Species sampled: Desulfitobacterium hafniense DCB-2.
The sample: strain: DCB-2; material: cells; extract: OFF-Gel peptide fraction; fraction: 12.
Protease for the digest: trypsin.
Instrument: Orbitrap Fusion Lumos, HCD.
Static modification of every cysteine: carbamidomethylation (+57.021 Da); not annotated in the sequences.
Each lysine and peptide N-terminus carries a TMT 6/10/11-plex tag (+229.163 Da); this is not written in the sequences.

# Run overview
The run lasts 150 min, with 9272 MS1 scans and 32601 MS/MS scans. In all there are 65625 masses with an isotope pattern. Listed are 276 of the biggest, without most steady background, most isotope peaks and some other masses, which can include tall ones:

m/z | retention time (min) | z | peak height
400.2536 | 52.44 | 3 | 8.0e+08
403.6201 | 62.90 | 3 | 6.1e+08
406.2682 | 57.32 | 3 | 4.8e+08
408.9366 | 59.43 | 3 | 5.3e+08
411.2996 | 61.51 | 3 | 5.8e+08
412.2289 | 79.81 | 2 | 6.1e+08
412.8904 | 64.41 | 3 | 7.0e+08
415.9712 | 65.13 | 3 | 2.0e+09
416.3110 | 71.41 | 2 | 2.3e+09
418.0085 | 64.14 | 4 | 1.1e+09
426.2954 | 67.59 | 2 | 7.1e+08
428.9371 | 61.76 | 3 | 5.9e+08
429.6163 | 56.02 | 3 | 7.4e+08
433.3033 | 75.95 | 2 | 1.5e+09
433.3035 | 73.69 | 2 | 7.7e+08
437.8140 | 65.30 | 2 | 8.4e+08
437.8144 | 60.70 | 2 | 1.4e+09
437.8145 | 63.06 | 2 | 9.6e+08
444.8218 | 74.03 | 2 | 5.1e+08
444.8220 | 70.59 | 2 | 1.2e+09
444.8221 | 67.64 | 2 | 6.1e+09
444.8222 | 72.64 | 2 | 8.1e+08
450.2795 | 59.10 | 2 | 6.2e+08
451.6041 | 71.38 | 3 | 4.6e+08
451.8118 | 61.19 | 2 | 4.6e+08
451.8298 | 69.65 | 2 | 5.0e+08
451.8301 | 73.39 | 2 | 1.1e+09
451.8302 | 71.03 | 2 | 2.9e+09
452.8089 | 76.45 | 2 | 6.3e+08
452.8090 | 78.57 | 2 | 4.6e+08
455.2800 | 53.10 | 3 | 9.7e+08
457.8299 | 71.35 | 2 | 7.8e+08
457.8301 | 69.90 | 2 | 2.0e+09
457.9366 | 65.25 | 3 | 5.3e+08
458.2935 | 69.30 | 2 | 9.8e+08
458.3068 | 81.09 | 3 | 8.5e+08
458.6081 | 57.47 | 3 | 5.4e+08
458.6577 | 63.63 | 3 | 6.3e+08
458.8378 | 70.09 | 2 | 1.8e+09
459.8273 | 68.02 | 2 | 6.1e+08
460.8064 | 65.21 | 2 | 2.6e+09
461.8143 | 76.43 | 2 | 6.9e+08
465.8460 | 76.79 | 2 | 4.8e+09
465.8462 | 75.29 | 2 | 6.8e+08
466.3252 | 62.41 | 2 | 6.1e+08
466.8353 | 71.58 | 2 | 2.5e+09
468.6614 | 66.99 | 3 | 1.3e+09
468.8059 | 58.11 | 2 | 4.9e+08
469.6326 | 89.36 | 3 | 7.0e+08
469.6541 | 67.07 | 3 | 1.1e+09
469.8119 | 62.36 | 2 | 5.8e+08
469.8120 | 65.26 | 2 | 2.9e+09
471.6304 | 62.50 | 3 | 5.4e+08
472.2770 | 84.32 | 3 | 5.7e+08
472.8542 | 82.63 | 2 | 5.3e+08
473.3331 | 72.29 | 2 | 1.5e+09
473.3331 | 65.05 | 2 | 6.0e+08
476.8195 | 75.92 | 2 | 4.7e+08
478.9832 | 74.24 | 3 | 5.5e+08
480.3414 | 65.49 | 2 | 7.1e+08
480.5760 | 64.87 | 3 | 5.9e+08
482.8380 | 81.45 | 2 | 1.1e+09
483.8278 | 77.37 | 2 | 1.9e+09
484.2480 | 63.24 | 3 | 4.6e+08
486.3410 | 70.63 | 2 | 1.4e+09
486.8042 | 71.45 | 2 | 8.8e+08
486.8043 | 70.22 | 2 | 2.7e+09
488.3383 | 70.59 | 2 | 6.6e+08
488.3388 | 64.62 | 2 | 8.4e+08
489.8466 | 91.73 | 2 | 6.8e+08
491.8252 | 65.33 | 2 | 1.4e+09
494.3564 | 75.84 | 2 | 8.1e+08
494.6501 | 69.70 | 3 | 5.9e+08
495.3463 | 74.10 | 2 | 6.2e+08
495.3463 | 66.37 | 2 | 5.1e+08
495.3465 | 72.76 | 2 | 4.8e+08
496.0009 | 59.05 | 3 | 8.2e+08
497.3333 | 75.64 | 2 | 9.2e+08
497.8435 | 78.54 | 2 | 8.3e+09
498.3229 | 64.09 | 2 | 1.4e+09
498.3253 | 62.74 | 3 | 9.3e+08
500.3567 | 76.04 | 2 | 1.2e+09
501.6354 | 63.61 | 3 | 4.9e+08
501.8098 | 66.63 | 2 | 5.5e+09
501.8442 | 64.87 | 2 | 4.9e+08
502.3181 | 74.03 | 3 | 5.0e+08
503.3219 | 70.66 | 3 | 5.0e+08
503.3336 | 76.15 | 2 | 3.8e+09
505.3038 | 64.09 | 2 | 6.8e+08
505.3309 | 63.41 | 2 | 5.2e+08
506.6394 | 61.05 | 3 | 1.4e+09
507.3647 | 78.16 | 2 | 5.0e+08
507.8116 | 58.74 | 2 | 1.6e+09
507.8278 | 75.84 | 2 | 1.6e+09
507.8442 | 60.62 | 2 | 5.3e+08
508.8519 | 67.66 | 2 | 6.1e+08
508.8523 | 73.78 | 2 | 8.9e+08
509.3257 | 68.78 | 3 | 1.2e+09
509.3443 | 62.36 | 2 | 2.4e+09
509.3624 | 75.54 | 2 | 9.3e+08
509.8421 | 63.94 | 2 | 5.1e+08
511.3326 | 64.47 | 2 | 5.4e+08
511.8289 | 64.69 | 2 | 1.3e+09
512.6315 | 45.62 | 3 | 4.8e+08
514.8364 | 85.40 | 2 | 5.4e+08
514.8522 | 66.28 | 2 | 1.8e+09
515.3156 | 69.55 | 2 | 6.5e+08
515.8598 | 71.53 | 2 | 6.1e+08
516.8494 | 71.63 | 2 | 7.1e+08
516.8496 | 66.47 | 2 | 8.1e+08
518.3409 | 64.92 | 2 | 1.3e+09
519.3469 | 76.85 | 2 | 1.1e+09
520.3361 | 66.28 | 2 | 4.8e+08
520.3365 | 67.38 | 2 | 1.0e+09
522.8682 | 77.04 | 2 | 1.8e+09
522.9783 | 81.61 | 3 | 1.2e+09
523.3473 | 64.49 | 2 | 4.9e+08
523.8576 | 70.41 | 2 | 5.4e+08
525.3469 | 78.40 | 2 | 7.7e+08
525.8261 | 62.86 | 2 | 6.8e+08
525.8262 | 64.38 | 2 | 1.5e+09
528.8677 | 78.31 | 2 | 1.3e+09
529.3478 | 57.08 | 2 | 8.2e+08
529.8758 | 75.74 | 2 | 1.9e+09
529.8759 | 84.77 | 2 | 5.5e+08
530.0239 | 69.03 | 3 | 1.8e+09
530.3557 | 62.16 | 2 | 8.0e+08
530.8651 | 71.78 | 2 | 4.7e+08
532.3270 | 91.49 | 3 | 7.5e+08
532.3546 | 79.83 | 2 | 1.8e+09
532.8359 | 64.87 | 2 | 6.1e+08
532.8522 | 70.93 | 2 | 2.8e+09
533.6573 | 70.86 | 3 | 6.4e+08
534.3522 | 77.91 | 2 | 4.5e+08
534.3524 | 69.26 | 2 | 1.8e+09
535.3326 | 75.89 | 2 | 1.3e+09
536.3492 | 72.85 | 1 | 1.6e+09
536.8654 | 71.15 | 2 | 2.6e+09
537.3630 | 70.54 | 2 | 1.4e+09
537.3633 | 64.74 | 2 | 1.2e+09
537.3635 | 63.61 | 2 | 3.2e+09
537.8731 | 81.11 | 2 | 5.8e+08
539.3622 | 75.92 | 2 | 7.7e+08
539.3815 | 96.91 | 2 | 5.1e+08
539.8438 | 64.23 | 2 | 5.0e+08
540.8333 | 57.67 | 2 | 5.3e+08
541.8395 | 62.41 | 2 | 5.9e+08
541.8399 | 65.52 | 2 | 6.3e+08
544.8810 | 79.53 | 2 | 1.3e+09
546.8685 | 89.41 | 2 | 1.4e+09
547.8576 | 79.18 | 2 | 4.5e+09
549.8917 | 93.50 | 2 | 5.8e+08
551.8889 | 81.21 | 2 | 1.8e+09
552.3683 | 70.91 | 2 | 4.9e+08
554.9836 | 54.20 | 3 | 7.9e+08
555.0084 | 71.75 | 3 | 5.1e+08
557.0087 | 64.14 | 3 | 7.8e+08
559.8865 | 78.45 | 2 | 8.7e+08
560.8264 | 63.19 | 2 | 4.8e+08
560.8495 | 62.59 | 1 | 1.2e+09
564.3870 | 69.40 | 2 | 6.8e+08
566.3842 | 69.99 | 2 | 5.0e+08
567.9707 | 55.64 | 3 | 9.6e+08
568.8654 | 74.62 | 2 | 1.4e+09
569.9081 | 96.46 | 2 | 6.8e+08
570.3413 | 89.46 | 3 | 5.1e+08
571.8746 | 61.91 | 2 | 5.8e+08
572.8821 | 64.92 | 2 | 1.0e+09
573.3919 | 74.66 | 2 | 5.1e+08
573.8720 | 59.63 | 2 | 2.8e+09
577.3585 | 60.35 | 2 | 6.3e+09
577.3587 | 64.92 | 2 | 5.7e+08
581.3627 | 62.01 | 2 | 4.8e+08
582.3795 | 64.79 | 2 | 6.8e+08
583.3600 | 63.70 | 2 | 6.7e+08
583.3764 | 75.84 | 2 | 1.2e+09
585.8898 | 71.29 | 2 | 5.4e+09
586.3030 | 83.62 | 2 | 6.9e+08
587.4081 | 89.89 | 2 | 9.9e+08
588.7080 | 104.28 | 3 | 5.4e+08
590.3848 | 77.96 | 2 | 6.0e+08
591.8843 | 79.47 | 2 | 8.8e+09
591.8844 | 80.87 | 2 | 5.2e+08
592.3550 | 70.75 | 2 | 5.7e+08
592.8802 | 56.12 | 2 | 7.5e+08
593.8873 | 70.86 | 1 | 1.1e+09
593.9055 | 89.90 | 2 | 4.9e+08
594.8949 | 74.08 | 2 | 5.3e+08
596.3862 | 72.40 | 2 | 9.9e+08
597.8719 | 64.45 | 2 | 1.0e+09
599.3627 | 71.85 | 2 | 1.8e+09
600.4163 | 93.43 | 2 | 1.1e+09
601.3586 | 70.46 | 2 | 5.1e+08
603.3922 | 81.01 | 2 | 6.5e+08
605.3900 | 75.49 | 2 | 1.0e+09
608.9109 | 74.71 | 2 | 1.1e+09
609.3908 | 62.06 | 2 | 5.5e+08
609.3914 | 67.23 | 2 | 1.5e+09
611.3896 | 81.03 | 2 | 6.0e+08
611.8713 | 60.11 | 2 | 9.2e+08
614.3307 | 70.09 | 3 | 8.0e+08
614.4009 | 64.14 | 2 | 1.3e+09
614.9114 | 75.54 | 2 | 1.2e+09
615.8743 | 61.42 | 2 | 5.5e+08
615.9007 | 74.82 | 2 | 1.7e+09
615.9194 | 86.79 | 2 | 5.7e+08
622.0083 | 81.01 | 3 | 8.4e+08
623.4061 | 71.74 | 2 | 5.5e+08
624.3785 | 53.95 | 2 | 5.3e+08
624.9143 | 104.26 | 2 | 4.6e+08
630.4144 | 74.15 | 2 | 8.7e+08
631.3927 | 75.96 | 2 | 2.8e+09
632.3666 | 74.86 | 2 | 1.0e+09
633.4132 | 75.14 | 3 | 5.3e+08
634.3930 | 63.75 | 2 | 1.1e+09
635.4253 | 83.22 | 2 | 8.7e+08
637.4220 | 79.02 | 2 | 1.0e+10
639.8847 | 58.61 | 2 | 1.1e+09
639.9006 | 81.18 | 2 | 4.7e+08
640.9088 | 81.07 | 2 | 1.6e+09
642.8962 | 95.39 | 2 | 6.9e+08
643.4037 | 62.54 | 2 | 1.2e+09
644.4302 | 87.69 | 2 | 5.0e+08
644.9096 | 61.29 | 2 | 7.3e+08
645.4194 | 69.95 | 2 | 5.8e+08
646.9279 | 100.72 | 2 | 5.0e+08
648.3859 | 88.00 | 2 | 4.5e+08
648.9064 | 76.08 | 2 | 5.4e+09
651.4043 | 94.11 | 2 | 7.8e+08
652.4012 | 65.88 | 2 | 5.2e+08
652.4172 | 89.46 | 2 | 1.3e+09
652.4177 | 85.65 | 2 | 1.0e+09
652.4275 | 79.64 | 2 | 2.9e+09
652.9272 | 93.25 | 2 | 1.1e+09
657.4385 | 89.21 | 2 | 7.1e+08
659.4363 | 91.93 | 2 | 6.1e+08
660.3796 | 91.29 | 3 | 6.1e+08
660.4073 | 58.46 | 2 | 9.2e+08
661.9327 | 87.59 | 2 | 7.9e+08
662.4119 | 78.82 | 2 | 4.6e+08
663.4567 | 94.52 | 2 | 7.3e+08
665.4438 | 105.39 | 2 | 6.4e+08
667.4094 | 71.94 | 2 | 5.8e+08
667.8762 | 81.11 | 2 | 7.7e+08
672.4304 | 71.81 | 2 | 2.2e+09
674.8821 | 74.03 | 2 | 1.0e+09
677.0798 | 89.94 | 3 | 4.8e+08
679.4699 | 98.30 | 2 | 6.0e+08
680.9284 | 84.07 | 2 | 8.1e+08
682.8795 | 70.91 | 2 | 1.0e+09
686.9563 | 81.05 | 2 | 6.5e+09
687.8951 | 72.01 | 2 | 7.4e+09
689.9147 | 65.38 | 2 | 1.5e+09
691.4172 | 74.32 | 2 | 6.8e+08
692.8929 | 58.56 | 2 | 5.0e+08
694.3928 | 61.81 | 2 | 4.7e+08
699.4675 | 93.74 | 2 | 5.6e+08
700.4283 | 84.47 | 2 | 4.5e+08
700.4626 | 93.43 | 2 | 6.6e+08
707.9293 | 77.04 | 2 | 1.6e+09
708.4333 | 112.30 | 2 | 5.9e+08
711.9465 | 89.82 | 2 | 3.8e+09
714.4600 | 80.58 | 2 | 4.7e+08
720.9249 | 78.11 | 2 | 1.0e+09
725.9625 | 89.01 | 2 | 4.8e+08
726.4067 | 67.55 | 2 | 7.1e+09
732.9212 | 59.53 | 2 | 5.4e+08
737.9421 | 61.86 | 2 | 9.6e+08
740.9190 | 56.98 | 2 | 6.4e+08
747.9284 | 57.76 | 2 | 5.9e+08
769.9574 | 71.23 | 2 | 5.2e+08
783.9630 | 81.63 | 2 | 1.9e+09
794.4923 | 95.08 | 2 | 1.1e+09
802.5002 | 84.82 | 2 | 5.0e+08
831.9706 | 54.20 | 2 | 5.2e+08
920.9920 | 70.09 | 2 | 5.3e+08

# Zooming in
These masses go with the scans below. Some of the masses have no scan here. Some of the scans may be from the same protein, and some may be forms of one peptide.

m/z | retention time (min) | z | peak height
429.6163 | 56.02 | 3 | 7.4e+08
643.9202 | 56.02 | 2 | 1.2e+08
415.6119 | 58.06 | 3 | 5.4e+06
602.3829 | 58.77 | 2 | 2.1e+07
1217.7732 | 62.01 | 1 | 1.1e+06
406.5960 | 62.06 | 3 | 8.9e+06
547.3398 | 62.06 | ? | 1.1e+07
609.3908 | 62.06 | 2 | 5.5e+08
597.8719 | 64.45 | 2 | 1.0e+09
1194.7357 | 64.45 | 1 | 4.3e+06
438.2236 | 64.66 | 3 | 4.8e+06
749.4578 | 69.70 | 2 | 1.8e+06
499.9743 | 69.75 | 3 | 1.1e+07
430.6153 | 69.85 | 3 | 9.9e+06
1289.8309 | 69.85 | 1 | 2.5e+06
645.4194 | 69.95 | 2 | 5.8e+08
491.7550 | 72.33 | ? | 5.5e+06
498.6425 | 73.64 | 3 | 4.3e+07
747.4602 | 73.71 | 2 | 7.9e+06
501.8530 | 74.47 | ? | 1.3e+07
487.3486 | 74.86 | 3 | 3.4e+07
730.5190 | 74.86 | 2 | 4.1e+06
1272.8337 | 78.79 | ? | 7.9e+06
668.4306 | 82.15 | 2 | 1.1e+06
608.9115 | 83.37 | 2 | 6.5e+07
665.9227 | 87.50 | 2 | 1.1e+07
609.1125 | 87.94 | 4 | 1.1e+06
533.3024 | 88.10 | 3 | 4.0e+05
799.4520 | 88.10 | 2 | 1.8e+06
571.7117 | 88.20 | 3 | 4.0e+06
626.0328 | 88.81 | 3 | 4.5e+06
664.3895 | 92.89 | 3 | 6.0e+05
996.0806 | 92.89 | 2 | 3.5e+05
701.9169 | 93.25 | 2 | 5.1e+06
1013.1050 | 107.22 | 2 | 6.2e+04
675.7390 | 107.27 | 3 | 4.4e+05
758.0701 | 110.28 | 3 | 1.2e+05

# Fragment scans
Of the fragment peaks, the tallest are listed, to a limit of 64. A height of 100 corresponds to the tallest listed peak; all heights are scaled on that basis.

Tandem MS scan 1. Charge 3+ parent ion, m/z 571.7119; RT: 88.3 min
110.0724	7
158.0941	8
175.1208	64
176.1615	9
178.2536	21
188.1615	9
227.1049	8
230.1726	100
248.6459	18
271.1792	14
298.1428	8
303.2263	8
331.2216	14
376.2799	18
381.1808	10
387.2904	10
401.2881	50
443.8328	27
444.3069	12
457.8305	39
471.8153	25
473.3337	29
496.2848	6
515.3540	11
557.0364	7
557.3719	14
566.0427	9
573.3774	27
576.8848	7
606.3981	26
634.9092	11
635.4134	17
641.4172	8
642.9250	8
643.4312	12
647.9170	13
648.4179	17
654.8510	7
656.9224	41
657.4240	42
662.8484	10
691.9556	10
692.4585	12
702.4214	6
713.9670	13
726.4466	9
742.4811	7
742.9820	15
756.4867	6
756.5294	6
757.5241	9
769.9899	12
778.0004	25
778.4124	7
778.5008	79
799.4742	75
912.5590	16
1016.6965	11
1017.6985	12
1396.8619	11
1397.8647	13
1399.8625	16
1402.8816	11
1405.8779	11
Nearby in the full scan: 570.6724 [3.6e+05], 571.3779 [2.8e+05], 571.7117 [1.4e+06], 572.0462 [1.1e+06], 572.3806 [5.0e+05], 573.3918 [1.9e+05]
Best hit: TLKIPEATIIR
Estimated probability: 99%
Competing matches: none in contention
Peak assignments: 158.0941: y1-NH3, 175.1208: y1, 230.1726: cleaved tag, 271.1792: y2-NH3, 298.1428: PEA internal, 303.2263: a1, 331.2216: b1, 401.2881: y3, 444.3069: b2, 457.8305: b4++, 573.3774: y5, 606.3981: b7++, 635.4134: y9++, 647.9170: b8-H2O++, 648.4179: b8-H2O++ iso1, 656.9224: b8++, 657.4240: b8++ iso1, 691.9556: y10++, 692.4585: y10++ iso1, 702.4214: y6, 799.4742: y7, 912.5590: y8

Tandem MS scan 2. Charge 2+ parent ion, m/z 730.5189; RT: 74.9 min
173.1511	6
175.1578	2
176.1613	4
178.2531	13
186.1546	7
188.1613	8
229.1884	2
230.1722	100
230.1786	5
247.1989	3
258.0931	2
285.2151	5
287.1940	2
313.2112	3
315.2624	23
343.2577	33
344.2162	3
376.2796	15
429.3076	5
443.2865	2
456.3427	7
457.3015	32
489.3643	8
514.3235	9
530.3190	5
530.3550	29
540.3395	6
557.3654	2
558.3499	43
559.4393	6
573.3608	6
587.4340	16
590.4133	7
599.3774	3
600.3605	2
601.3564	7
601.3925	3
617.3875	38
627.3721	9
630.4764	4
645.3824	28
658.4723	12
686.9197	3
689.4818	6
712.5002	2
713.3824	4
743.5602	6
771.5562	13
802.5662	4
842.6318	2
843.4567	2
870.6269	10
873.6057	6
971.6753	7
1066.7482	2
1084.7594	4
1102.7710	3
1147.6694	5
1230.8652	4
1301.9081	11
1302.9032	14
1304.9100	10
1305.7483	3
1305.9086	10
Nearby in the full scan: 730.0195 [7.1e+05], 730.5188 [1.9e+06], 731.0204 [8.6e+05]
Best hit: KAIVTLK
Estimated probability: 99%
Competing matches: none in contention
Peak assignments: 230.1722: cleaved tag, 376.2796: y1, 489.3643: y2, 559.4393: a1, 587.4340: b1, 590.4133: y3, 630.4764: a2, 658.4723: b2, 689.4818: y4, 743.5602: a3, 771.5562: b3, 802.5662: y5, 842.6318: a4, 870.6269: b4, 873.6057: y6, 971.6753: b5, 1066.7482: b6-H2O, 1084.7594: b6

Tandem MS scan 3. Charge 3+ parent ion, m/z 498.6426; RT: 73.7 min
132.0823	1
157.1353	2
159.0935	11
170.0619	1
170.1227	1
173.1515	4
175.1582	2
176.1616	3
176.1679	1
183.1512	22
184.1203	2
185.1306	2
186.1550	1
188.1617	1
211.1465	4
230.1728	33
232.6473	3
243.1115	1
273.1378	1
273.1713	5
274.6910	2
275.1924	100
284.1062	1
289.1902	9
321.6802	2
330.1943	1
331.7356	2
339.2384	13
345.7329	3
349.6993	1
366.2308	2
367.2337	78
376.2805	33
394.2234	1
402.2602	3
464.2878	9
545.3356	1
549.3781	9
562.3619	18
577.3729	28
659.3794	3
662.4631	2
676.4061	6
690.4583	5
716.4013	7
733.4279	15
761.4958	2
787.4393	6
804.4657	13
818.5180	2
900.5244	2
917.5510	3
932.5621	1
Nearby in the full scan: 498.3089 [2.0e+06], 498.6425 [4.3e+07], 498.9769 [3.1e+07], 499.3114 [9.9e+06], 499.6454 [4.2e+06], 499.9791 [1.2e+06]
Best hit: HPIIAGNWK
Estimated probability: 99%
Competing matches: none in contention
Peak assignments: 157.1353: IA-CO internal, 159.0935: imm W, 183.1512: PI-CO internal, 184.1203: b1++, 185.1306: IA internal, 211.1465: PI internal, 230.1728: cleaved tag, 232.6473: b2++, 243.1115: AGN internal, 273.1713: y2-NH3++, 289.1902: b3++, 330.1943: y3-NH3++, 339.2384: a1, 345.7329: b4++, 367.2337: b1, 376.2805: y1, 394.2234: y5-NH3++, 464.2878: b2, 545.3356: y2-NH3, 549.3781: a3, 562.3619: y2, 577.3729: b3, 659.3794: y3-NH3, 662.4631: a4, 676.4061: y3, 690.4583: b4, 716.4013: y4-NH3, 733.4279: y4, 761.4958: b5, 787.4393: y5-NH3, 804.4657: y5, 818.5180: b6, 900.5244: y6-NH3, 917.5510: y6, 932.5621: b7

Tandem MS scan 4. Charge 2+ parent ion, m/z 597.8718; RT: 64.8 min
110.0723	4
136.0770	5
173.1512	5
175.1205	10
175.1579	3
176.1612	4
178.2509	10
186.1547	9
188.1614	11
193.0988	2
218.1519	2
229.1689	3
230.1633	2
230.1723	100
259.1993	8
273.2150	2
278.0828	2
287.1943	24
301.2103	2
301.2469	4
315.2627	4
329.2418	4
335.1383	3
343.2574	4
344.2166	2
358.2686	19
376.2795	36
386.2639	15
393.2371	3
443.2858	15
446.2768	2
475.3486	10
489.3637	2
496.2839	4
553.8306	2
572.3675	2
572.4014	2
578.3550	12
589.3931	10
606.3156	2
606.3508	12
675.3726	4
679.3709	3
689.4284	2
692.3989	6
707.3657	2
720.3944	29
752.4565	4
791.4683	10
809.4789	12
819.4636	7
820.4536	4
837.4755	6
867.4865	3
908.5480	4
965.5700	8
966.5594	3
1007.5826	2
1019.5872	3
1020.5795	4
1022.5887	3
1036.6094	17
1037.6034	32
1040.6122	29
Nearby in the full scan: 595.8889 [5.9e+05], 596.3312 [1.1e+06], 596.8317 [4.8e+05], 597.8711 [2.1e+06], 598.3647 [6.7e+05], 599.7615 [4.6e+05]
Best hit: GVGYNVK
Estimated probability: 99%
Competing matches: none in contention
Peak assignments: 136.0770: imm Y, 230.1723: cleaved tag, 259.1993: a1, 287.1943: b1, 335.1383: GYN internal, 358.2686: a2, 376.2795: y1, 386.2639: b2, 443.2858: b3, 475.3486: y2, 572.3675: y3-NH3, 578.3550: a4, 589.3931: y3, 606.3508: b4, 692.3989: a5, 720.3944: b5, 752.4565: y4, 791.4683: a6, 809.4789: y5, 819.4636: b6, 908.5480: y6

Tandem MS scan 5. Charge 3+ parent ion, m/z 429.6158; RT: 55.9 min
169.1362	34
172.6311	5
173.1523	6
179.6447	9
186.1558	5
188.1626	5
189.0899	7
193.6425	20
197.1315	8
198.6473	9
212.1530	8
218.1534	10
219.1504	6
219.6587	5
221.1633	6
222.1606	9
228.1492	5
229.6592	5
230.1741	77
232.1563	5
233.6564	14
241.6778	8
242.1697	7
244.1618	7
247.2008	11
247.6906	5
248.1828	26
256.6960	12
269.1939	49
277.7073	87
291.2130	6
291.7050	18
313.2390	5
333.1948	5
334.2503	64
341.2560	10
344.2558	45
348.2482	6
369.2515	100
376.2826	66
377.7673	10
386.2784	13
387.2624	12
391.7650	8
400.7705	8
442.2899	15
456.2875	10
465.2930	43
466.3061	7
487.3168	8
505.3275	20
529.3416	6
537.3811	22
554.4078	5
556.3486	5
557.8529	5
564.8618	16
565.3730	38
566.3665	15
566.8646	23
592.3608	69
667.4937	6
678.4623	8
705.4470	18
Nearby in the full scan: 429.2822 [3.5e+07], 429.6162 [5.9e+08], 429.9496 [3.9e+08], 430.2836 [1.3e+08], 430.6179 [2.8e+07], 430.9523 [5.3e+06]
Best hit: RPVISEK
Estimated probability: 99%
Competing matches: none in contention
Peak assignments: 193.6425: b1++, 230.1741: cleaved tag, 233.6564: b2-NH3++, 242.1697: b2++, 244.1618: y2-H2O++, 291.7050: b3++, 348.2482: b4++, 376.2826: y1, 386.2784: b1, 391.7650: b5++, 456.2875: b6++, 466.3061: b2-NH3, 487.3168: y2-H2O, 505.3275: y2, 554.4078: a3, 565.3730: b3-NH3, 592.3608: y3, 678.4623: b4-NH3, 705.4470: y4

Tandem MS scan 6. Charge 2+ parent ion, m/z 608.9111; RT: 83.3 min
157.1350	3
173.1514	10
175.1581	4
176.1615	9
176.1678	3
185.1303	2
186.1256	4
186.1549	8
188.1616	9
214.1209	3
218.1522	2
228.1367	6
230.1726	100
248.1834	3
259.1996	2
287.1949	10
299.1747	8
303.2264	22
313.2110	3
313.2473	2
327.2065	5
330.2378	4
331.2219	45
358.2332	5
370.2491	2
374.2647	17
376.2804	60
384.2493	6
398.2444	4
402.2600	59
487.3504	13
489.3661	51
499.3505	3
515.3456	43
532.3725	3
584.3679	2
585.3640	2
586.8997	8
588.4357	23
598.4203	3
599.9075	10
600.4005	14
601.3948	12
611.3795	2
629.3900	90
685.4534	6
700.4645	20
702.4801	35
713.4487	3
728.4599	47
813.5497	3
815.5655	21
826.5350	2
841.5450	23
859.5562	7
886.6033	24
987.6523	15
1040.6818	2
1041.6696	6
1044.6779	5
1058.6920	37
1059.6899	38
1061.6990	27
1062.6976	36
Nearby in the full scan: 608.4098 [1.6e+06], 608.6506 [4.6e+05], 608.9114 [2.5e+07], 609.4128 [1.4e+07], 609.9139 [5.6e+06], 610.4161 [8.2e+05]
Best hit: TALNVLK
Estimated probability: 99%
Competing matches: none in contention
Peak assignments: 157.1350: AL-CO internal, 185.1303: AL internal, 186.1256: NV-CO internal, 214.1209: NV internal, 228.1367: LN internal, 230.1726: cleaved tag, 299.1747: ALN internal, 303.2264: a1, 327.2065: LNV internal, 331.2219: b1, 374.2647: a2, 376.2804: y1, 384.2493: b2-H2O, 398.2444: ALNV internal, 402.2600: b2, 487.3504: a3, 489.3661: y2, 515.3456: b3, 588.4357: y3, 599.9075: prec-H2O++, 600.4005: prec-NH3++, 601.3948: a4, 611.3795: b4-H2O, 629.3900: b4, 685.4534: y4-NH3, 700.4645: a5, 702.4801: y4, 728.4599: b5, 813.5497: a6, 815.5655: y5, 841.5450: b6, 886.6033: y6

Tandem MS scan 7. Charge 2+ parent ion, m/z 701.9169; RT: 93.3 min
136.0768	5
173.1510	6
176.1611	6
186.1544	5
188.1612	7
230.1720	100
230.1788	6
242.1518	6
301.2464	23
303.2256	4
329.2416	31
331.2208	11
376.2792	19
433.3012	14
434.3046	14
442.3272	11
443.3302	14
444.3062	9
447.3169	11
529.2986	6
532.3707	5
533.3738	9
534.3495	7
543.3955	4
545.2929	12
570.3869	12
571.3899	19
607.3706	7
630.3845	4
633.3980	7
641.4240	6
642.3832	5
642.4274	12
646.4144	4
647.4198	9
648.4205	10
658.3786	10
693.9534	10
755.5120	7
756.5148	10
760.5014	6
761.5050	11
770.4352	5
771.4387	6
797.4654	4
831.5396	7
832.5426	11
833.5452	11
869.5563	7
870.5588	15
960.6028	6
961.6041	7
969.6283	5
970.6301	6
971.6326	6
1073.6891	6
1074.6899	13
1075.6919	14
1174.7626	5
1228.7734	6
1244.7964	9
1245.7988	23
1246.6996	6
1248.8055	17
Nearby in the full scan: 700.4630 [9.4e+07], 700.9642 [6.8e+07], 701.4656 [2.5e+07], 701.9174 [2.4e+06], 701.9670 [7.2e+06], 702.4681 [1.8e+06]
Best hit: TLYYWAK
Estimated probability: 80%
Competing matches: anything else [20%]
Peak assignments: 136.0768: imm Y, 230.1720: cleaved tag, 303.2256: a1, 331.2208: b1, 376.2792: y1, 444.3062: b2, 447.3169: y2, 607.3706: b3, 633.3980: y3, 770.4352: b4

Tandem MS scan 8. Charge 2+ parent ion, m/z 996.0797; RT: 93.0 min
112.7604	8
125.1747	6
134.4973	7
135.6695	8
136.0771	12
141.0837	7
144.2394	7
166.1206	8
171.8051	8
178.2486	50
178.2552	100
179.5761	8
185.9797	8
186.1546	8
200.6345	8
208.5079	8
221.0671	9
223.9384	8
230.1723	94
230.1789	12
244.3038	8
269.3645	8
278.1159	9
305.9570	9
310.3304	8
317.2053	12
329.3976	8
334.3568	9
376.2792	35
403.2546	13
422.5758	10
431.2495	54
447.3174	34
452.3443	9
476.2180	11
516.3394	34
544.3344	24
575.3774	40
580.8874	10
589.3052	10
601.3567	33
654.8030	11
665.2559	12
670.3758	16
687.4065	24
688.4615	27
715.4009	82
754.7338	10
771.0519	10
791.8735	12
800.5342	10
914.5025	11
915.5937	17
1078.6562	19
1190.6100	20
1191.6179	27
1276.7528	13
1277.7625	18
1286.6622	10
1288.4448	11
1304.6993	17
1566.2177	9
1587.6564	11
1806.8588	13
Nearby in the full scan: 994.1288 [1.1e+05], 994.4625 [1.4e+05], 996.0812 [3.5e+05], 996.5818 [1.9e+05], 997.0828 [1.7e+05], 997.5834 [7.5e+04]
Best hit: SNLGNPTYNLLQAK
Estimated probability: 99%
Competing matches: none in contention
Peak assignments: 136.0771: imm Y, 230.1723: cleaved tag, 278.1159: YN internal, 317.2053: b1, 376.2792: y1, 403.2546: a2, 431.2495: b2, 447.3174: y2, 476.2180: NPTY internal, 516.3394: a3, 544.3344: b3, 575.3774: y3, 589.3052: PTYNL internal, 601.3567: b4, 687.4065: a5, 688.4615: y4, 715.4009: b5, 915.5937: y6, 1078.6562: y7, 1190.6100: b9, 1191.6179: b9 iso1, 1276.7528: y9, 1277.7625: y9 iso1, 1286.6622: b10-NH3

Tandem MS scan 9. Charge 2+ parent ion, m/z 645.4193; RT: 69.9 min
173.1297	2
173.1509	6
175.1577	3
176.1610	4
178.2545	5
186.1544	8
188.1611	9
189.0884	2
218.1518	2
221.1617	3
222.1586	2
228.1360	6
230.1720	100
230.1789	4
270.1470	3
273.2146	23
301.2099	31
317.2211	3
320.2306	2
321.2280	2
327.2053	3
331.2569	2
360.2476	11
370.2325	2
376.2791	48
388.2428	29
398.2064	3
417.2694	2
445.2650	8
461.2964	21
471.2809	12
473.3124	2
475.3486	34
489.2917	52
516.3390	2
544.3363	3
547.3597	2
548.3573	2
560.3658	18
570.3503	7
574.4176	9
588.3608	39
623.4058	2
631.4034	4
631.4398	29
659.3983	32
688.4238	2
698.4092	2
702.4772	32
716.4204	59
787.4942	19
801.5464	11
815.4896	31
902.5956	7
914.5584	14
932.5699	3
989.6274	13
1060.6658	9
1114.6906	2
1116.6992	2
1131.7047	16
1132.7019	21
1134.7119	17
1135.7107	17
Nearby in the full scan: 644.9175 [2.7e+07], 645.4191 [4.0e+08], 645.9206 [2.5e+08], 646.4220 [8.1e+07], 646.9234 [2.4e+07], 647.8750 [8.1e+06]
Best hit: ASTVAGVVK
Estimated probability: 99%
Competing matches: none in contention
Peak assignments: 189.0884: ST internal, 228.1360: VAG internal, 230.1720: cleaved tag, 273.2146: a1, 301.2099: b1, 327.2053: VAGV internal, 360.2476: a2, 370.2325: b2-H2O, 376.2791: y1, 388.2428: b2, 461.2964: a3, 471.2809: b3-H2O, 475.3486: y2, 489.2917: b3, 560.3658: a4, 570.3503: b4-H2O, 574.4176: y3, 588.3608: b4, 631.4034: a5, 631.4398: y4, 659.3983: b5, 688.4238: a6, 698.4092: b6-H2O, 702.4772: y5, 716.4204: b6, 787.4942: a7, 801.5464: y6, 815.4896: b7, 902.5956: y7, 914.5584: b8, 989.6274: y8

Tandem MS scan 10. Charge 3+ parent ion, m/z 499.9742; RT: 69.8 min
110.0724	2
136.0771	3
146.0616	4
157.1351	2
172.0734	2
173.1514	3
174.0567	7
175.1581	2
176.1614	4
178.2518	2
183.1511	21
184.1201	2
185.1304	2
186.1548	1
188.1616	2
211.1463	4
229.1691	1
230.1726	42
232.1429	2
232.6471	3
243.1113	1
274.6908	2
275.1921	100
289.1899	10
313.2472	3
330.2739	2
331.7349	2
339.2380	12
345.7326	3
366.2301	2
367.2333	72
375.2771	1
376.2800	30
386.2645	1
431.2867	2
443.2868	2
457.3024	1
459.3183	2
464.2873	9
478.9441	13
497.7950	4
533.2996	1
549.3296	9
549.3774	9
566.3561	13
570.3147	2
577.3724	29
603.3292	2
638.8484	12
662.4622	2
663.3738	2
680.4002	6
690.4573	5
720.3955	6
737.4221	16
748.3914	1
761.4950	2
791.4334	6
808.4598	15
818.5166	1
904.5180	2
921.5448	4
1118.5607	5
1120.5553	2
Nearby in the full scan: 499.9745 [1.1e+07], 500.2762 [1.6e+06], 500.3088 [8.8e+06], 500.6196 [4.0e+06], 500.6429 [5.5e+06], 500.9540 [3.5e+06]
Against scan 3, the neutral mass is about 3.99 Da heavier. The peaks in common include scan 3's b2++, b3, b3++, b4, b4++, b5, b6 and y1. Shifted by that mass: that scan's y2 to 566.3561, y3 to 680.4002, y4 to 737.4221, y5 to 808.4598, y6 to 921.5448.
Best hit: HPIIAGNW(+3.99)K
Estimated probability: 90%
Competing matches: none in contention
Peak assignments: 110.0724: imm H, 157.1351: IA-CO internal, 172.0734: GN internal, 183.1511: PI-CO internal, 184.1201: b1++, 185.1304: IA internal, 211.1463: PI internal, 230.1726: cleaved tag, 232.6471: b2++, 243.1113: AGN internal, 289.1899: b3++, 339.2380: a1, 345.7326: b4++, 367.2333: b1, 376.2800: y1, 464.2873: b2, 549.3296: y2-NH3, 549.3774: a3, 566.3561: y2, 577.3724: b3, 662.4622: a4, 663.3738: y3-NH3, 680.4002: y3, 690.4573: b4, 720.3955: y4-NH3, 737.4221: y4, 761.4950: b5, 791.4334: y5-NH3, 808.4598: y5, 818.5166: b6, 904.5180: y6-NH3, 921.5448: y6

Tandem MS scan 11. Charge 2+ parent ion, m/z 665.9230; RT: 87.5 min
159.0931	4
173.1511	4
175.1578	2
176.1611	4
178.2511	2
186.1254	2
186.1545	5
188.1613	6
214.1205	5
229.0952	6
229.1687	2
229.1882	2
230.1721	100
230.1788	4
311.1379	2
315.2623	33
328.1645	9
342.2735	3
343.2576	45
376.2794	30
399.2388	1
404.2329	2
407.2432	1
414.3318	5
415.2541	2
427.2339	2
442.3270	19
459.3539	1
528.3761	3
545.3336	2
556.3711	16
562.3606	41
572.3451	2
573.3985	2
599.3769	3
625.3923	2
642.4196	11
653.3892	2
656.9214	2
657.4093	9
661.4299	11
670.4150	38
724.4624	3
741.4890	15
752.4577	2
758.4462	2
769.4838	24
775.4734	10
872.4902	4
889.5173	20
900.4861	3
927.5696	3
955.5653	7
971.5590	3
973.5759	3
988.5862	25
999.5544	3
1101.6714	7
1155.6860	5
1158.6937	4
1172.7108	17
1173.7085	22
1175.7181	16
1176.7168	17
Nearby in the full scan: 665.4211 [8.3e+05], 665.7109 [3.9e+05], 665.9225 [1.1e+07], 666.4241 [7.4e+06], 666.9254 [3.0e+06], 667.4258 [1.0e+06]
Best hit: IVNNVWK
Estimated probability: 99%
Competing matches: none in contention
Peak assignments: 159.0931: imm W, 186.1254: VN-CO internal, 214.1205: VN internal, 229.0952: NN internal, 230.1721: cleaved tag, 315.2623: a1, 328.1645: VNN internal, 343.2576: b1, 376.2794: y1, 414.3318: a2, 427.2339: VNNV internal, 442.3270: b2, 528.3761: a3, 545.3336: y2-NH3, 556.3711: b3, 562.3606: y2, 642.4196: a4, 653.3892: b4-NH3, 656.9214: prec-H2O++, 657.4093: prec-NH3++, 661.4299: y3, 670.4150: b4, 741.4890: a5, 752.4577: b5-NH3, 758.4462: y4-NH3, 769.4838: b5, 775.4734: y4, 872.4902: y5-NH3, 889.5173: y5, 927.5696: a6, 955.5653: b6, 971.5590: y6-NH3, 988.5862: y6

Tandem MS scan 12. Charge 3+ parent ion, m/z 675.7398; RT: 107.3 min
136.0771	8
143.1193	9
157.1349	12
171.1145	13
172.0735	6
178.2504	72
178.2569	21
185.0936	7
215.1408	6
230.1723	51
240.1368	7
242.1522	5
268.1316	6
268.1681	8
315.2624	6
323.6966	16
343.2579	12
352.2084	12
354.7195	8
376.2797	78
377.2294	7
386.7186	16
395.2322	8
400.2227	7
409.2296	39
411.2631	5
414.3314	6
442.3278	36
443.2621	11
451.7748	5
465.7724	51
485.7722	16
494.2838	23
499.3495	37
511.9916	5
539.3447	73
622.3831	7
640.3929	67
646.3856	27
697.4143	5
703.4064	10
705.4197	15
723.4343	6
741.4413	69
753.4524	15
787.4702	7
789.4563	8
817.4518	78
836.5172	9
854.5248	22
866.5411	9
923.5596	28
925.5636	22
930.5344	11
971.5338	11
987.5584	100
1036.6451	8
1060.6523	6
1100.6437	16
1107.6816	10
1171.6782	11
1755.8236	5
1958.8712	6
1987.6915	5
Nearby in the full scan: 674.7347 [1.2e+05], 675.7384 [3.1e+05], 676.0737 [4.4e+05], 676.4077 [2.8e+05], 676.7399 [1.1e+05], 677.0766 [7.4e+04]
Best hit: LVGM(+15.99)GNLGLALTTYK
Estimated probability: 99%
Competing matches: none in contention
Peak assignments: 136.0771: imm Y, 143.1193: LG-CO internal, 171.1145: LG internal, 172.0735: GN internal, 215.1408: LT internal, 230.1723: cleaved tag, 242.1522: GLA internal, 315.2624: a1, 343.2579: b1, 376.2797: y1, 414.3314: a2, 442.3278: b2, 499.3495: b3, 539.3447: y2, 622.3831: y3-H2O, 640.3929: y3, 646.3856: b4, 703.4064: b5, 723.4343: y4-H2O, 741.4413: y4, 753.4524: b6-CH4SO, 789.4563: a6, 817.4518: b6, 836.5172: y5-H2O, 854.5248: y5, 866.5411: b7-CH4SO, 923.5596: b8-CH4SO, 925.5636: y6, 930.5344: b7, 987.5584: b8, 1036.6451: b9-CH4SO, 1100.6437: b9, 1107.6816: b10-CH4SO, 1171.6782: b10

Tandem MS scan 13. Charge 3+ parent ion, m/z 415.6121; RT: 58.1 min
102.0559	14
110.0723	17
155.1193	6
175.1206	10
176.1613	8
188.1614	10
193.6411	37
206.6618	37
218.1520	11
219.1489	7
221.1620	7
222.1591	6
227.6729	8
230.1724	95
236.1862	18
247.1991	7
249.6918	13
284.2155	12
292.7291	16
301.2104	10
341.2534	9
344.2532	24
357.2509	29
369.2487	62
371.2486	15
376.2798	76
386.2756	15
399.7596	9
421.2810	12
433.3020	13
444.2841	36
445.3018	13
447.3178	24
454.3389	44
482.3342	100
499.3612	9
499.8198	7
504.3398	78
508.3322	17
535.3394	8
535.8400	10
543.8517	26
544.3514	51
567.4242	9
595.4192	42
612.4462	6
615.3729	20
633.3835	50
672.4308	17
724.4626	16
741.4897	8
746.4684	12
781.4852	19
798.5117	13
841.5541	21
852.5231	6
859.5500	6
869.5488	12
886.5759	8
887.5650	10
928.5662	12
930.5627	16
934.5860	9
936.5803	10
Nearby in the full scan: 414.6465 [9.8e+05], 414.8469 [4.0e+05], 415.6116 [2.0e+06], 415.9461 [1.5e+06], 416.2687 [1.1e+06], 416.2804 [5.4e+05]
Best hit: RIIEGAK
Estimated probability: 80%
Competing matches: RLLEGAK [15%]
Leucine and isoleucine cannot be told apart here.
Peak assignments, assuming the first: 102.0559: imm E, 193.6411: b1++, 230.1724: cleaved tag, 371.2486: b4++, 376.2798: y1, 386.2756: b1, 399.7596: b5++, 447.3178: y2, 482.3342: b2-NH3, 499.3612: b2, 504.3398: y3, 595.4192: b3-NH3, 612.4462: b3, 615.3729: y4-H2O, 633.3835: y4, 724.4626: b4-NH3, 741.4897: b4, 746.4684: y5, 781.4852: b5-NH3, 798.5117: b5, 841.5541: a6, 852.5231: b6-NH3, 859.5500: y6, 869.5488: b6

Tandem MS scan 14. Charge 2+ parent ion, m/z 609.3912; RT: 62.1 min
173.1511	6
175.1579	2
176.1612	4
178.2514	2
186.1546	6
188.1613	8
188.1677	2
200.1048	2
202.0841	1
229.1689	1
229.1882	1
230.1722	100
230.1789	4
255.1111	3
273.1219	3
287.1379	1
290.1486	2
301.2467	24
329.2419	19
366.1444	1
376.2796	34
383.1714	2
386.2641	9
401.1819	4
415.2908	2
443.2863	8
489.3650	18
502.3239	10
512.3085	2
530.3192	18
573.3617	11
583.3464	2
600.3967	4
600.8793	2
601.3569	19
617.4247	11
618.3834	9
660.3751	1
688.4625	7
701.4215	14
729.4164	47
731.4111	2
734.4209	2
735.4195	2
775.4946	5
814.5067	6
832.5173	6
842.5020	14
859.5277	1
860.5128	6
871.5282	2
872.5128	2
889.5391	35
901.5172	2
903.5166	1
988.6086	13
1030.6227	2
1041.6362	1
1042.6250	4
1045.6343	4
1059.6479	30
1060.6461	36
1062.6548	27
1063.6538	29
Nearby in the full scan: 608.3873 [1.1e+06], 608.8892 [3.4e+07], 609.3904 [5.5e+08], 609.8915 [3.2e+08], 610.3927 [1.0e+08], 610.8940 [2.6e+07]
Best hit: VGGSAQIK
Estimated probability: 99%
Competing matches: none in contention
Peak assignments: 200.1048: AQ internal, 202.0841: GGS internal, 230.1722: cleaved tag, 273.1219: GGSA internal, 287.1379: SAQ internal, 301.2467: a1, 329.2419: b1, 376.2796: y1, 386.2641: b2, 415.2908: a3, 443.2863: b3, 489.3650: y2, 502.3239: a4, 512.3085: b4-H2O, 530.3192: b4, 573.3617: a5, 583.3464: b5-H2O, 600.3967: y3-NH3, 600.8793: prec-NH3++, 601.3569: b5, 617.4247: y3, 688.4625: y4, 701.4215: a6, 729.4164: b6, 775.4946: y5, 814.5067: y6-H2O, 832.5173: y6, 842.5020: b7, 871.5282: y7-H2O, 872.5128: y7-NH3, 889.5391: y7

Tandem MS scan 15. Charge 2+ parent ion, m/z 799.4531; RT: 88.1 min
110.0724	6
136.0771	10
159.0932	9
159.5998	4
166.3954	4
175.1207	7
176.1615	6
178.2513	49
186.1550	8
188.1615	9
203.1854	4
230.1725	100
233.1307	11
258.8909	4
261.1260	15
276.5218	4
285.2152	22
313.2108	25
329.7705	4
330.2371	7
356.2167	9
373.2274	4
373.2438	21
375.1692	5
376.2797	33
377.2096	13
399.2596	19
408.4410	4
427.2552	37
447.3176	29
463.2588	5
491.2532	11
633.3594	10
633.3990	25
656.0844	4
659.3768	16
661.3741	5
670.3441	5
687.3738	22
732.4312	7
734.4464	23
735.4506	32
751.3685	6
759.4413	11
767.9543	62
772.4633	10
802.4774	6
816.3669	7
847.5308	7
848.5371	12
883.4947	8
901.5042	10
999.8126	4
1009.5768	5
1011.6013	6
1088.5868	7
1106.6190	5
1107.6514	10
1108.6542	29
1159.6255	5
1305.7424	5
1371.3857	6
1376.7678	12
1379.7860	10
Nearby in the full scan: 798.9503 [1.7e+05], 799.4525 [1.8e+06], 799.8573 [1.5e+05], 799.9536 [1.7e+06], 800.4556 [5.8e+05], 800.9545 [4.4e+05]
Best hit: M(+15.99)NPYITWAK
Estimated probability: 99%
Competing matches: none in contention
Peak assignments: 136.0771: imm Y, 159.0932: imm W, 230.1725: cleaved tag, 375.1692: NPY internal, 376.2797: y1, 377.2096: b1, 427.2552: b2-CH4SO, 447.3176: y2, 463.2588: a2, 491.2532: b2, 633.3990: y3, 687.3738: b4-CH4SO, 734.4464: y4, 751.3685: b4, 847.5308: y5, 901.5042: b6-CH4SO, 1107.6514: y7

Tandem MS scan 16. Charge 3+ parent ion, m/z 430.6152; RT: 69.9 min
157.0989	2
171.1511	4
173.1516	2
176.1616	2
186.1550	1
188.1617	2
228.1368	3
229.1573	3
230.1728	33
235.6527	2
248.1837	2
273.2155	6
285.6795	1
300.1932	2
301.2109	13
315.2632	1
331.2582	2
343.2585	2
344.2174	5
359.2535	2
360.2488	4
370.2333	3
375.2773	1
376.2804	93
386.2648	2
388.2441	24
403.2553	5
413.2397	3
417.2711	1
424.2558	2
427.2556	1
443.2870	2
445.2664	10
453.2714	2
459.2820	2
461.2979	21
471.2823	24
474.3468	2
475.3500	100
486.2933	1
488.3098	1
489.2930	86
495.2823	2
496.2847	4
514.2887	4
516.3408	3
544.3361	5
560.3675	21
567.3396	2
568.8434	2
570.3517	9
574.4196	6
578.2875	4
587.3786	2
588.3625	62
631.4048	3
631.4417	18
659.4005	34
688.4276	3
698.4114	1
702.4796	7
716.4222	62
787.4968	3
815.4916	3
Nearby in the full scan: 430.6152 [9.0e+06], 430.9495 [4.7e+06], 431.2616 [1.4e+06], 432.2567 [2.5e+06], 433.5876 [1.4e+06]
The same neutral mass as scan 9, at another charge and at about the same time. The peaks in common include scan 9's b5, b6, b7, y1, y2, y3, y4 and y5.
Best hit: ASTVAGVVK
Estimated probability: 99%
Competing matches: none in contention
Peak assignments: 157.0989: GV internal, 228.1368: VAG internal, 230.1728: cleaved tag, 273.2155: a1, 301.2109: b1, 359.2535: y1-NH3, 360.2488: a2, 370.2333: b2-H2O, 376.2804: y1, 388.2441: b2, 443.2870: y7-NH3++, 461.2979: a3, 471.2823: b3-H2O, 475.3500: y2, 489.2930: b3, 560.3675: a4, 570.3517: b4-H2O, 574.4196: y3, 588.3625: b4, 631.4048: a5, 631.4417: y4, 659.4005: b5, 688.4276: a6, 698.4114: b6-H2O, 702.4796: y5, 716.4222: b6, 787.4968: a7, 815.4916: b7

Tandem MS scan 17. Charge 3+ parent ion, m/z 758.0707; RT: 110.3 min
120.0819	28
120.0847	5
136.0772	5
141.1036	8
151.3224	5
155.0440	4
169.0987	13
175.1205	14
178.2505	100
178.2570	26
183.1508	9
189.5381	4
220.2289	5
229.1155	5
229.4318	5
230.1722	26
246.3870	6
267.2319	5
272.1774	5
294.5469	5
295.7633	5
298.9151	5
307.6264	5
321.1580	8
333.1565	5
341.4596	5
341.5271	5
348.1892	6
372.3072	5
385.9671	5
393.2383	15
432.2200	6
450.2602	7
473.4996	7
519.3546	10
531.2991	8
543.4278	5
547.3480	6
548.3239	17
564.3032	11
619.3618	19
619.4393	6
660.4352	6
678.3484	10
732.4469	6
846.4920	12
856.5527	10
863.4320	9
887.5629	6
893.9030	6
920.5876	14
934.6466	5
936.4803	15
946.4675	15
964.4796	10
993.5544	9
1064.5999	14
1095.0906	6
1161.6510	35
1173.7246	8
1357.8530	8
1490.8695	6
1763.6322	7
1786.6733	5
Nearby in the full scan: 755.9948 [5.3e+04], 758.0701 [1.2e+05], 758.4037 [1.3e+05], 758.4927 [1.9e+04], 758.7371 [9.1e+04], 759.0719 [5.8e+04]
Best hit: YGNNQGTFPAFNIAPLYR
Estimated probability: 99%
Competing matches: none in contention
Peak assignments: 120.0819: imm F, 136.0772: imm Y, 175.1205: y1, 230.1722: cleaved tag, 321.1580: y2-NH3, 333.1565: AFN internal, 393.2383: b1, 450.2602: b2, 531.2991: y4-NH3, 548.3239: y4, 564.3032: b3, 619.3618: y5, 678.3484: b4, 732.4469: y6, 846.4920: y7, 863.4320: b6, 936.4803: a7, 946.4675: b7-H2O, 964.4796: b7, 993.5544: y8, 1064.5999: y9, 1161.6510: y10

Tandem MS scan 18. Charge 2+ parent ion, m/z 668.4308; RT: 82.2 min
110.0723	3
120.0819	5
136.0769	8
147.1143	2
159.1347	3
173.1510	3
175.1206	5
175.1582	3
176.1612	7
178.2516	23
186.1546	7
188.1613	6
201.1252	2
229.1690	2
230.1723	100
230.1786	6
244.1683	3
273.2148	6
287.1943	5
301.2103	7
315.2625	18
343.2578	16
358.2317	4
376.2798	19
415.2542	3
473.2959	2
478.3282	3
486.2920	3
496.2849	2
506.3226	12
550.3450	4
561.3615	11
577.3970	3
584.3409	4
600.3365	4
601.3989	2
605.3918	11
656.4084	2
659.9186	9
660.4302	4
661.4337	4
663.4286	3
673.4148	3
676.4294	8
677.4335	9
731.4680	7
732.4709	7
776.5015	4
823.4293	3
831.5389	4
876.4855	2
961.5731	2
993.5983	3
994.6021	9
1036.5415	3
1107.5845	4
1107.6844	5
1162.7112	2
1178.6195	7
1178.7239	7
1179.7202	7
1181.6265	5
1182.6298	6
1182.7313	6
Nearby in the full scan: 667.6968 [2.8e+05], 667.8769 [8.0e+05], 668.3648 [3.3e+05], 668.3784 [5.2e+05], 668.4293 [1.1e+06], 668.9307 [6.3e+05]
Best hit: IYVAVGQK
Estimated probability: 99%
Competing matches: none in contention
Peak assignments: 136.0769: imm Y, 230.1723: cleaved tag, 315.2625: a1, 343.2578: b1, 376.2798: y1, 478.3282: a2, 506.3226: b2, 561.3615: y3, 577.3970: a3, 605.3918: b3, 659.9186: prec-NH3++, 660.4302: y4, 676.4294: b4, 731.4680: y5, 993.5983: y7

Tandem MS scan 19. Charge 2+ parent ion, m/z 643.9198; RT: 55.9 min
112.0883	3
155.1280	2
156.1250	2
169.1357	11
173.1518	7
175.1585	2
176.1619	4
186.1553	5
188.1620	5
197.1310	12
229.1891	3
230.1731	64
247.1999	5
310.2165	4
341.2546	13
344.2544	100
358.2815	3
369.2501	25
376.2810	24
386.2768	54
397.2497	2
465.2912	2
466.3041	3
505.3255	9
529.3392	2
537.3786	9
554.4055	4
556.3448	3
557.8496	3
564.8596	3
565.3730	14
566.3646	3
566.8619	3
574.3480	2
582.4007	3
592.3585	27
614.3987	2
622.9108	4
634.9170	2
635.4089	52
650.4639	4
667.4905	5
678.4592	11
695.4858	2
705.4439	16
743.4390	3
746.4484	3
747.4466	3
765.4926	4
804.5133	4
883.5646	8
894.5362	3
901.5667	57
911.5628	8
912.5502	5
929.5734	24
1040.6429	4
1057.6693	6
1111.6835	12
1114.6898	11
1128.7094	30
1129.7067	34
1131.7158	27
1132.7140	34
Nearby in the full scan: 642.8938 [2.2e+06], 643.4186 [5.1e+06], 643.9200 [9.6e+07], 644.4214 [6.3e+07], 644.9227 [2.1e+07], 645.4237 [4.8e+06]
The same neutral mass as scan 5, at another charge and at about the same time. Shared peaks include that scan's b1, y1, y2, y3 and y4.
Best hit: RPVISEK
Estimated probability: 99%
Competing matches: none in contention
Peak assignments: 112.0883: imm R-NH3, 230.1731: cleaved tag, 310.2165: PVI internal, 358.2815: a1, 376.2810: y1, 386.2768: b1, 397.2497: PVIS internal, 466.3041: b2-NH3, 505.3255: y2, 554.4055: a3, 565.3730: b3-NH3, 574.3480: y3-H2O, 582.4007: b3, 592.3585: y3, 634.9170: prec-H2O++, 635.4089: prec-NH3++, 667.4905: a4, 678.4592: b4-NH3, 695.4858: b4, 705.4439: y4, 765.4926: b5-NH3, 804.5133: y5, 883.5646: y6-H2O, 894.5362: b6-NH3, 901.5667: y6, 911.5628: b6

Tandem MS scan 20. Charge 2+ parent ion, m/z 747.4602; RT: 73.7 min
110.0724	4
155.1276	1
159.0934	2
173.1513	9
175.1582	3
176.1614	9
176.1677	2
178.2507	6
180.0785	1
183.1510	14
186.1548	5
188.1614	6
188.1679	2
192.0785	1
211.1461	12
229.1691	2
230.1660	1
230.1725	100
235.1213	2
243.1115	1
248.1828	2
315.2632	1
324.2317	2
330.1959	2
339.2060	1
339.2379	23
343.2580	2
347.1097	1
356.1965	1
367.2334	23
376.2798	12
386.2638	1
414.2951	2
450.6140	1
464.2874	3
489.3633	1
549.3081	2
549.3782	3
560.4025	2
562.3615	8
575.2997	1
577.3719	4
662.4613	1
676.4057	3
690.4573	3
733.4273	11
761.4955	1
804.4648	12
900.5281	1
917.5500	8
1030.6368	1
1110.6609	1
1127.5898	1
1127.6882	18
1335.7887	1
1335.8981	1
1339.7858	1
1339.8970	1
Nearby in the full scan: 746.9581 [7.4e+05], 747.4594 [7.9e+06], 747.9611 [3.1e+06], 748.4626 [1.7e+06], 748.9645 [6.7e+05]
The same neutral mass as scan 3, at another charge and at about the same time. Recurring here: scan 3's b4, b5, y1, y2, y3, y4, y5 and y6.
Best hit: HPIIAGNWK
Estimated probability: 99%
Competing matches: none in contention
Peak assignments: 110.0724: imm H, 159.0934: imm W, 183.1510: PI-CO internal, 211.1461: PI internal, 230.1725: cleaved tag, 243.1115: AGN internal, 324.2317: PII internal, 339.2379: a1, 356.1965: IAGN internal, 367.2334: b1, 376.2798: y1, 464.2874: b2, 549.3782: a3, 562.3615: y2, 577.3719: b3, 662.4613: a4, 676.4057: y3, 690.4573: b4, 733.4273: y4, 761.4955: b5, 804.4648: y5, 900.5281: y6-NH3, 917.5500: y6, 1030.6368: y7, 1110.6609: y8-NH3, 1127.6882: y8

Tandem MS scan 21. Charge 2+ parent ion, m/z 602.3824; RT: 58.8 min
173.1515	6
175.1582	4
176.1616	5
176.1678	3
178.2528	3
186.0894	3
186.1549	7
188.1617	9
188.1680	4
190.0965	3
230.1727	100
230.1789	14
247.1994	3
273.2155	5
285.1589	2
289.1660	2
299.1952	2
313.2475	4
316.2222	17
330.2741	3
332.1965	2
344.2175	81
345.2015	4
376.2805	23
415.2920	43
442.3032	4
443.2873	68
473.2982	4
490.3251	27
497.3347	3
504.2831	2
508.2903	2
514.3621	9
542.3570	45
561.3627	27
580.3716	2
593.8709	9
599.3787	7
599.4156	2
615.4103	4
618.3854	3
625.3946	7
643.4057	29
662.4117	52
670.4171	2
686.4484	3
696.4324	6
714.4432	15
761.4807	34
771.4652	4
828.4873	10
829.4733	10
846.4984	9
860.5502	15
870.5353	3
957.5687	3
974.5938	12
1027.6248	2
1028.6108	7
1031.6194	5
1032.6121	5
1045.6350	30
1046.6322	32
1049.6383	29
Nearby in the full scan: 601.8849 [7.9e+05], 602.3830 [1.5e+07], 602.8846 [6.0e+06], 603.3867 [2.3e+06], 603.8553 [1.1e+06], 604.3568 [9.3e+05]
Best hit: NVVTANK
Estimated probability: 99%
Competing matches: none in contention
Peak assignments: 186.0894: AN internal, 230.1727: cleaved tag, 316.2222: a1, 344.2175: b1, 376.2805: y1, 415.2920: a2, 443.2873: b2, 473.2982: y2-NH3, 490.3251: y2, 514.3621: a3, 542.3570: b3, 561.3627: y3, 593.8709: prec-NH3++, 615.4103: a4, 625.3946: b4-H2O, 643.4057: b4, 662.4117: y4, 686.4484: a5, 696.4324: b5-H2O, 714.4432: b5, 761.4807: y5, 828.4873: b6, 860.5502: y6

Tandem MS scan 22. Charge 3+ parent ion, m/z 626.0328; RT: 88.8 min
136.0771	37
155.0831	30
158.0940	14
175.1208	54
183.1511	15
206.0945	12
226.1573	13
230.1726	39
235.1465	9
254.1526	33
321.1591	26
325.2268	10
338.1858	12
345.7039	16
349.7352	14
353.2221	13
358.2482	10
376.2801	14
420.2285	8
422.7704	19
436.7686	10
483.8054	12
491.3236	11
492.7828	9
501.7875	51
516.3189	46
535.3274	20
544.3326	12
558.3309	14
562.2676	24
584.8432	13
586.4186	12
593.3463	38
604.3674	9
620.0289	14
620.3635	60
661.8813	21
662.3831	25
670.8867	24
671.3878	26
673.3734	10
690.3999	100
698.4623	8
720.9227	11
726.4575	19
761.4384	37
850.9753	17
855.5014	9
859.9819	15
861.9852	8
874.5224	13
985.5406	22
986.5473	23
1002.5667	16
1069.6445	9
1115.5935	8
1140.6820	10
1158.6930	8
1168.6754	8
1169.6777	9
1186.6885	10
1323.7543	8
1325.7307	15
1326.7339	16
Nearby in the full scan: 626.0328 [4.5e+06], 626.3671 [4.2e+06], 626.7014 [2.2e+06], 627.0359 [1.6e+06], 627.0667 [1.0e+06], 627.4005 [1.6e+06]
Best hit: no confident match

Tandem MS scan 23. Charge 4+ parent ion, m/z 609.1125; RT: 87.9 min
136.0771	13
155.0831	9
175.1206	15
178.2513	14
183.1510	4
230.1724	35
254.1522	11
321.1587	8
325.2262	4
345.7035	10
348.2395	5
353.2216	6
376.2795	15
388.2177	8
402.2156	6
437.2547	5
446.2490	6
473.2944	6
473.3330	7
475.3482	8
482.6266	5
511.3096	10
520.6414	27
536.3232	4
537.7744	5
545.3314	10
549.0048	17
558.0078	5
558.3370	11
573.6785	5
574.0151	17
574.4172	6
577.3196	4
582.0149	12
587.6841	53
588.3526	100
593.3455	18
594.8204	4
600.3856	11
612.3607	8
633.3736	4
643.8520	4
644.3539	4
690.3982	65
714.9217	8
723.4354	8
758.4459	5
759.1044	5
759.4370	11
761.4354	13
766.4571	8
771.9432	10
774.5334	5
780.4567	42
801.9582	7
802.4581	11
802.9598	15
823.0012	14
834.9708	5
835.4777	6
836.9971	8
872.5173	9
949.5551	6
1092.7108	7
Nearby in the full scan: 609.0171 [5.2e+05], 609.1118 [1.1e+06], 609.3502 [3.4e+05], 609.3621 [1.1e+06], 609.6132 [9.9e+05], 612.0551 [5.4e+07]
Best hit: TDKFRPIENIAPGVVYR
Estimated probability: 99%
Competing matches: none in contention
Peak assignments: 136.0771: imm Y, 175.1206: y1, 230.1724: cleaved tag, 254.1522: PGV internal, 321.1587: y2-NH3, 345.7035: y6++, 353.2216: PGVV internal, 437.2547: y3, 446.2490: b2, 482.6266: b8+++, 520.6414: b9+++, 536.3232: y4, 545.3314: b5-NH3++, 558.3370: b10+++, 582.0149: b11+++, 593.3455: y5, 633.3736: b13+++, 690.3982: y6, 714.9217: b8-NH3++, 723.4354: b8++, 761.4354: y7, 771.9432: b9-NH3++, 780.4567: b9++, 836.9971: b10++, 872.5173: b11++, 949.5551: b13++

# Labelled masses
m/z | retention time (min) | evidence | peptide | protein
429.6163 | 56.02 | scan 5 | RPVISEK | rplW
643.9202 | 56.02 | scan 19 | RPVISEK | rplW
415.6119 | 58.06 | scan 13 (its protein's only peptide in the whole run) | RIIEGAK (I or L uncertain) | Beta-lactamase domain protein (B8FX93) (rests on one peptide)
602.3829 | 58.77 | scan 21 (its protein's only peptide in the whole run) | NVVTANK | Homoserine dehydrogenase (B8FU93) (rests on one peptide)
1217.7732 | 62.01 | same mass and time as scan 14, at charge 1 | VGGSAQIK | atpA
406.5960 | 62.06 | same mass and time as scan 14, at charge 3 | VGGSAQIK | atpA
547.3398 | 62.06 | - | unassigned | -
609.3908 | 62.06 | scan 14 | VGGSAQIK | atpA
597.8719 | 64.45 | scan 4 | GVGYNVK | rex
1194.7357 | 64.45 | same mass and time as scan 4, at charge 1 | GVGYNVK | rex
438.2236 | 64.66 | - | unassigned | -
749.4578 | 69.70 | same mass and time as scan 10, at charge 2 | HPIIAGNW(+3.99)K | tpiA
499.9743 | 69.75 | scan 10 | HPIIAGNW(+3.99)K | tpiA
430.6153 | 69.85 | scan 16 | ASTVAGVVK | atpA
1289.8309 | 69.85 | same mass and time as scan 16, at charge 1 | ASTVAGVVK | atpA
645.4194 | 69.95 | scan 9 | ASTVAGVVK | atpA
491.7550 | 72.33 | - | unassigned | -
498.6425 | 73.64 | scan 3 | HPIIAGNWK | tpiA
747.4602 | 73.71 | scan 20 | HPIIAGNWK | tpiA
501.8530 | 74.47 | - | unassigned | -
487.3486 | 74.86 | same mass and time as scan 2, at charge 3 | KAIVTLK | rplW
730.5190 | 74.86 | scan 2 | KAIVTLK | rplW
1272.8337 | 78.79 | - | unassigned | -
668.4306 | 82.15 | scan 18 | IYVAVGQK | atpA
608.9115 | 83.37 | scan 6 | TALNVLK | tpiA
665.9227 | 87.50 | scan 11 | IVNNVWK | Uncharacterized protein (B8FSK7)
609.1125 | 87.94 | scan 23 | TDKFRPIENIAPGVVYR | atpA
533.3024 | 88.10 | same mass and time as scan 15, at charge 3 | M(+15.99)NPYITWAK | Uncharacterized protein (B8FSK7)
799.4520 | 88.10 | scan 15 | M(+15.99)NPYITWAK | Uncharacterized protein (B8FSK7)
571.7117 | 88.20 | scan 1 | TLKIPEATIIR | rex
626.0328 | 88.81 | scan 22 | unassigned | -
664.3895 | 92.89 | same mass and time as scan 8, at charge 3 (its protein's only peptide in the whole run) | SNLGNPTYNLLQAK | Molybdopterin oxidoreductase (B8FXU4) (rests on one peptide)
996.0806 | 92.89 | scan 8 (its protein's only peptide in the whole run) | SNLGNPTYNLLQAK | Molybdopterin oxidoreductase (B8FXU4) (rests on one peptide)
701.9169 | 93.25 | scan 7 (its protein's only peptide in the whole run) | TLYYWAK (uncertain) | Transposase (B8FXV5), if the peptide is right (rests on one peptide)
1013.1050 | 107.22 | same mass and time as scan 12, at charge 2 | LVGM(+15.99)GNLGLALTTYK | rex
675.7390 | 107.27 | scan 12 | LVGM(+15.99)GNLGLALTTYK | rex
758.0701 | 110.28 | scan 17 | YGNNQGTFPAFNIAPLYR | Uncharacterized protein (B8FSK7)

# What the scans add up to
- Scans 1, 4 and 12: 3 peptides of Redox-sensing transcriptional repressor Rex (rex, B8FVF9). These scans cover residues 3-13, 62-68 and 88-102 of its 210 residues.
- Scans 2, 5 and 19: 2 peptides of Large ribosomal subunit protein uL23 (rplW, B8G1W8). These scans cover residues 10-16 and 78-84 of its 95 residues.
- Scans 3, 6, 10 and 20: 2 peptides of Triosephosphate isomerase (tpiA, B8FXW1). These scans cover residues 5-13 and 47-53 of its 255 residues.
- Scans 9, 14, 16, 18 and 23: 4 peptides of ATP synthase subunit alpha (atpA, B8FZ36). These scans cover residues 123-139, 194-210 and 366-373 of its 502 residues.
- Scans 11, 15 and 17: 3 peptides of Uncharacterized protein (Dhaf_2184, B8FSK7). These scans cover residues 66-83, 455-461 and 618-626 of its 709 residues.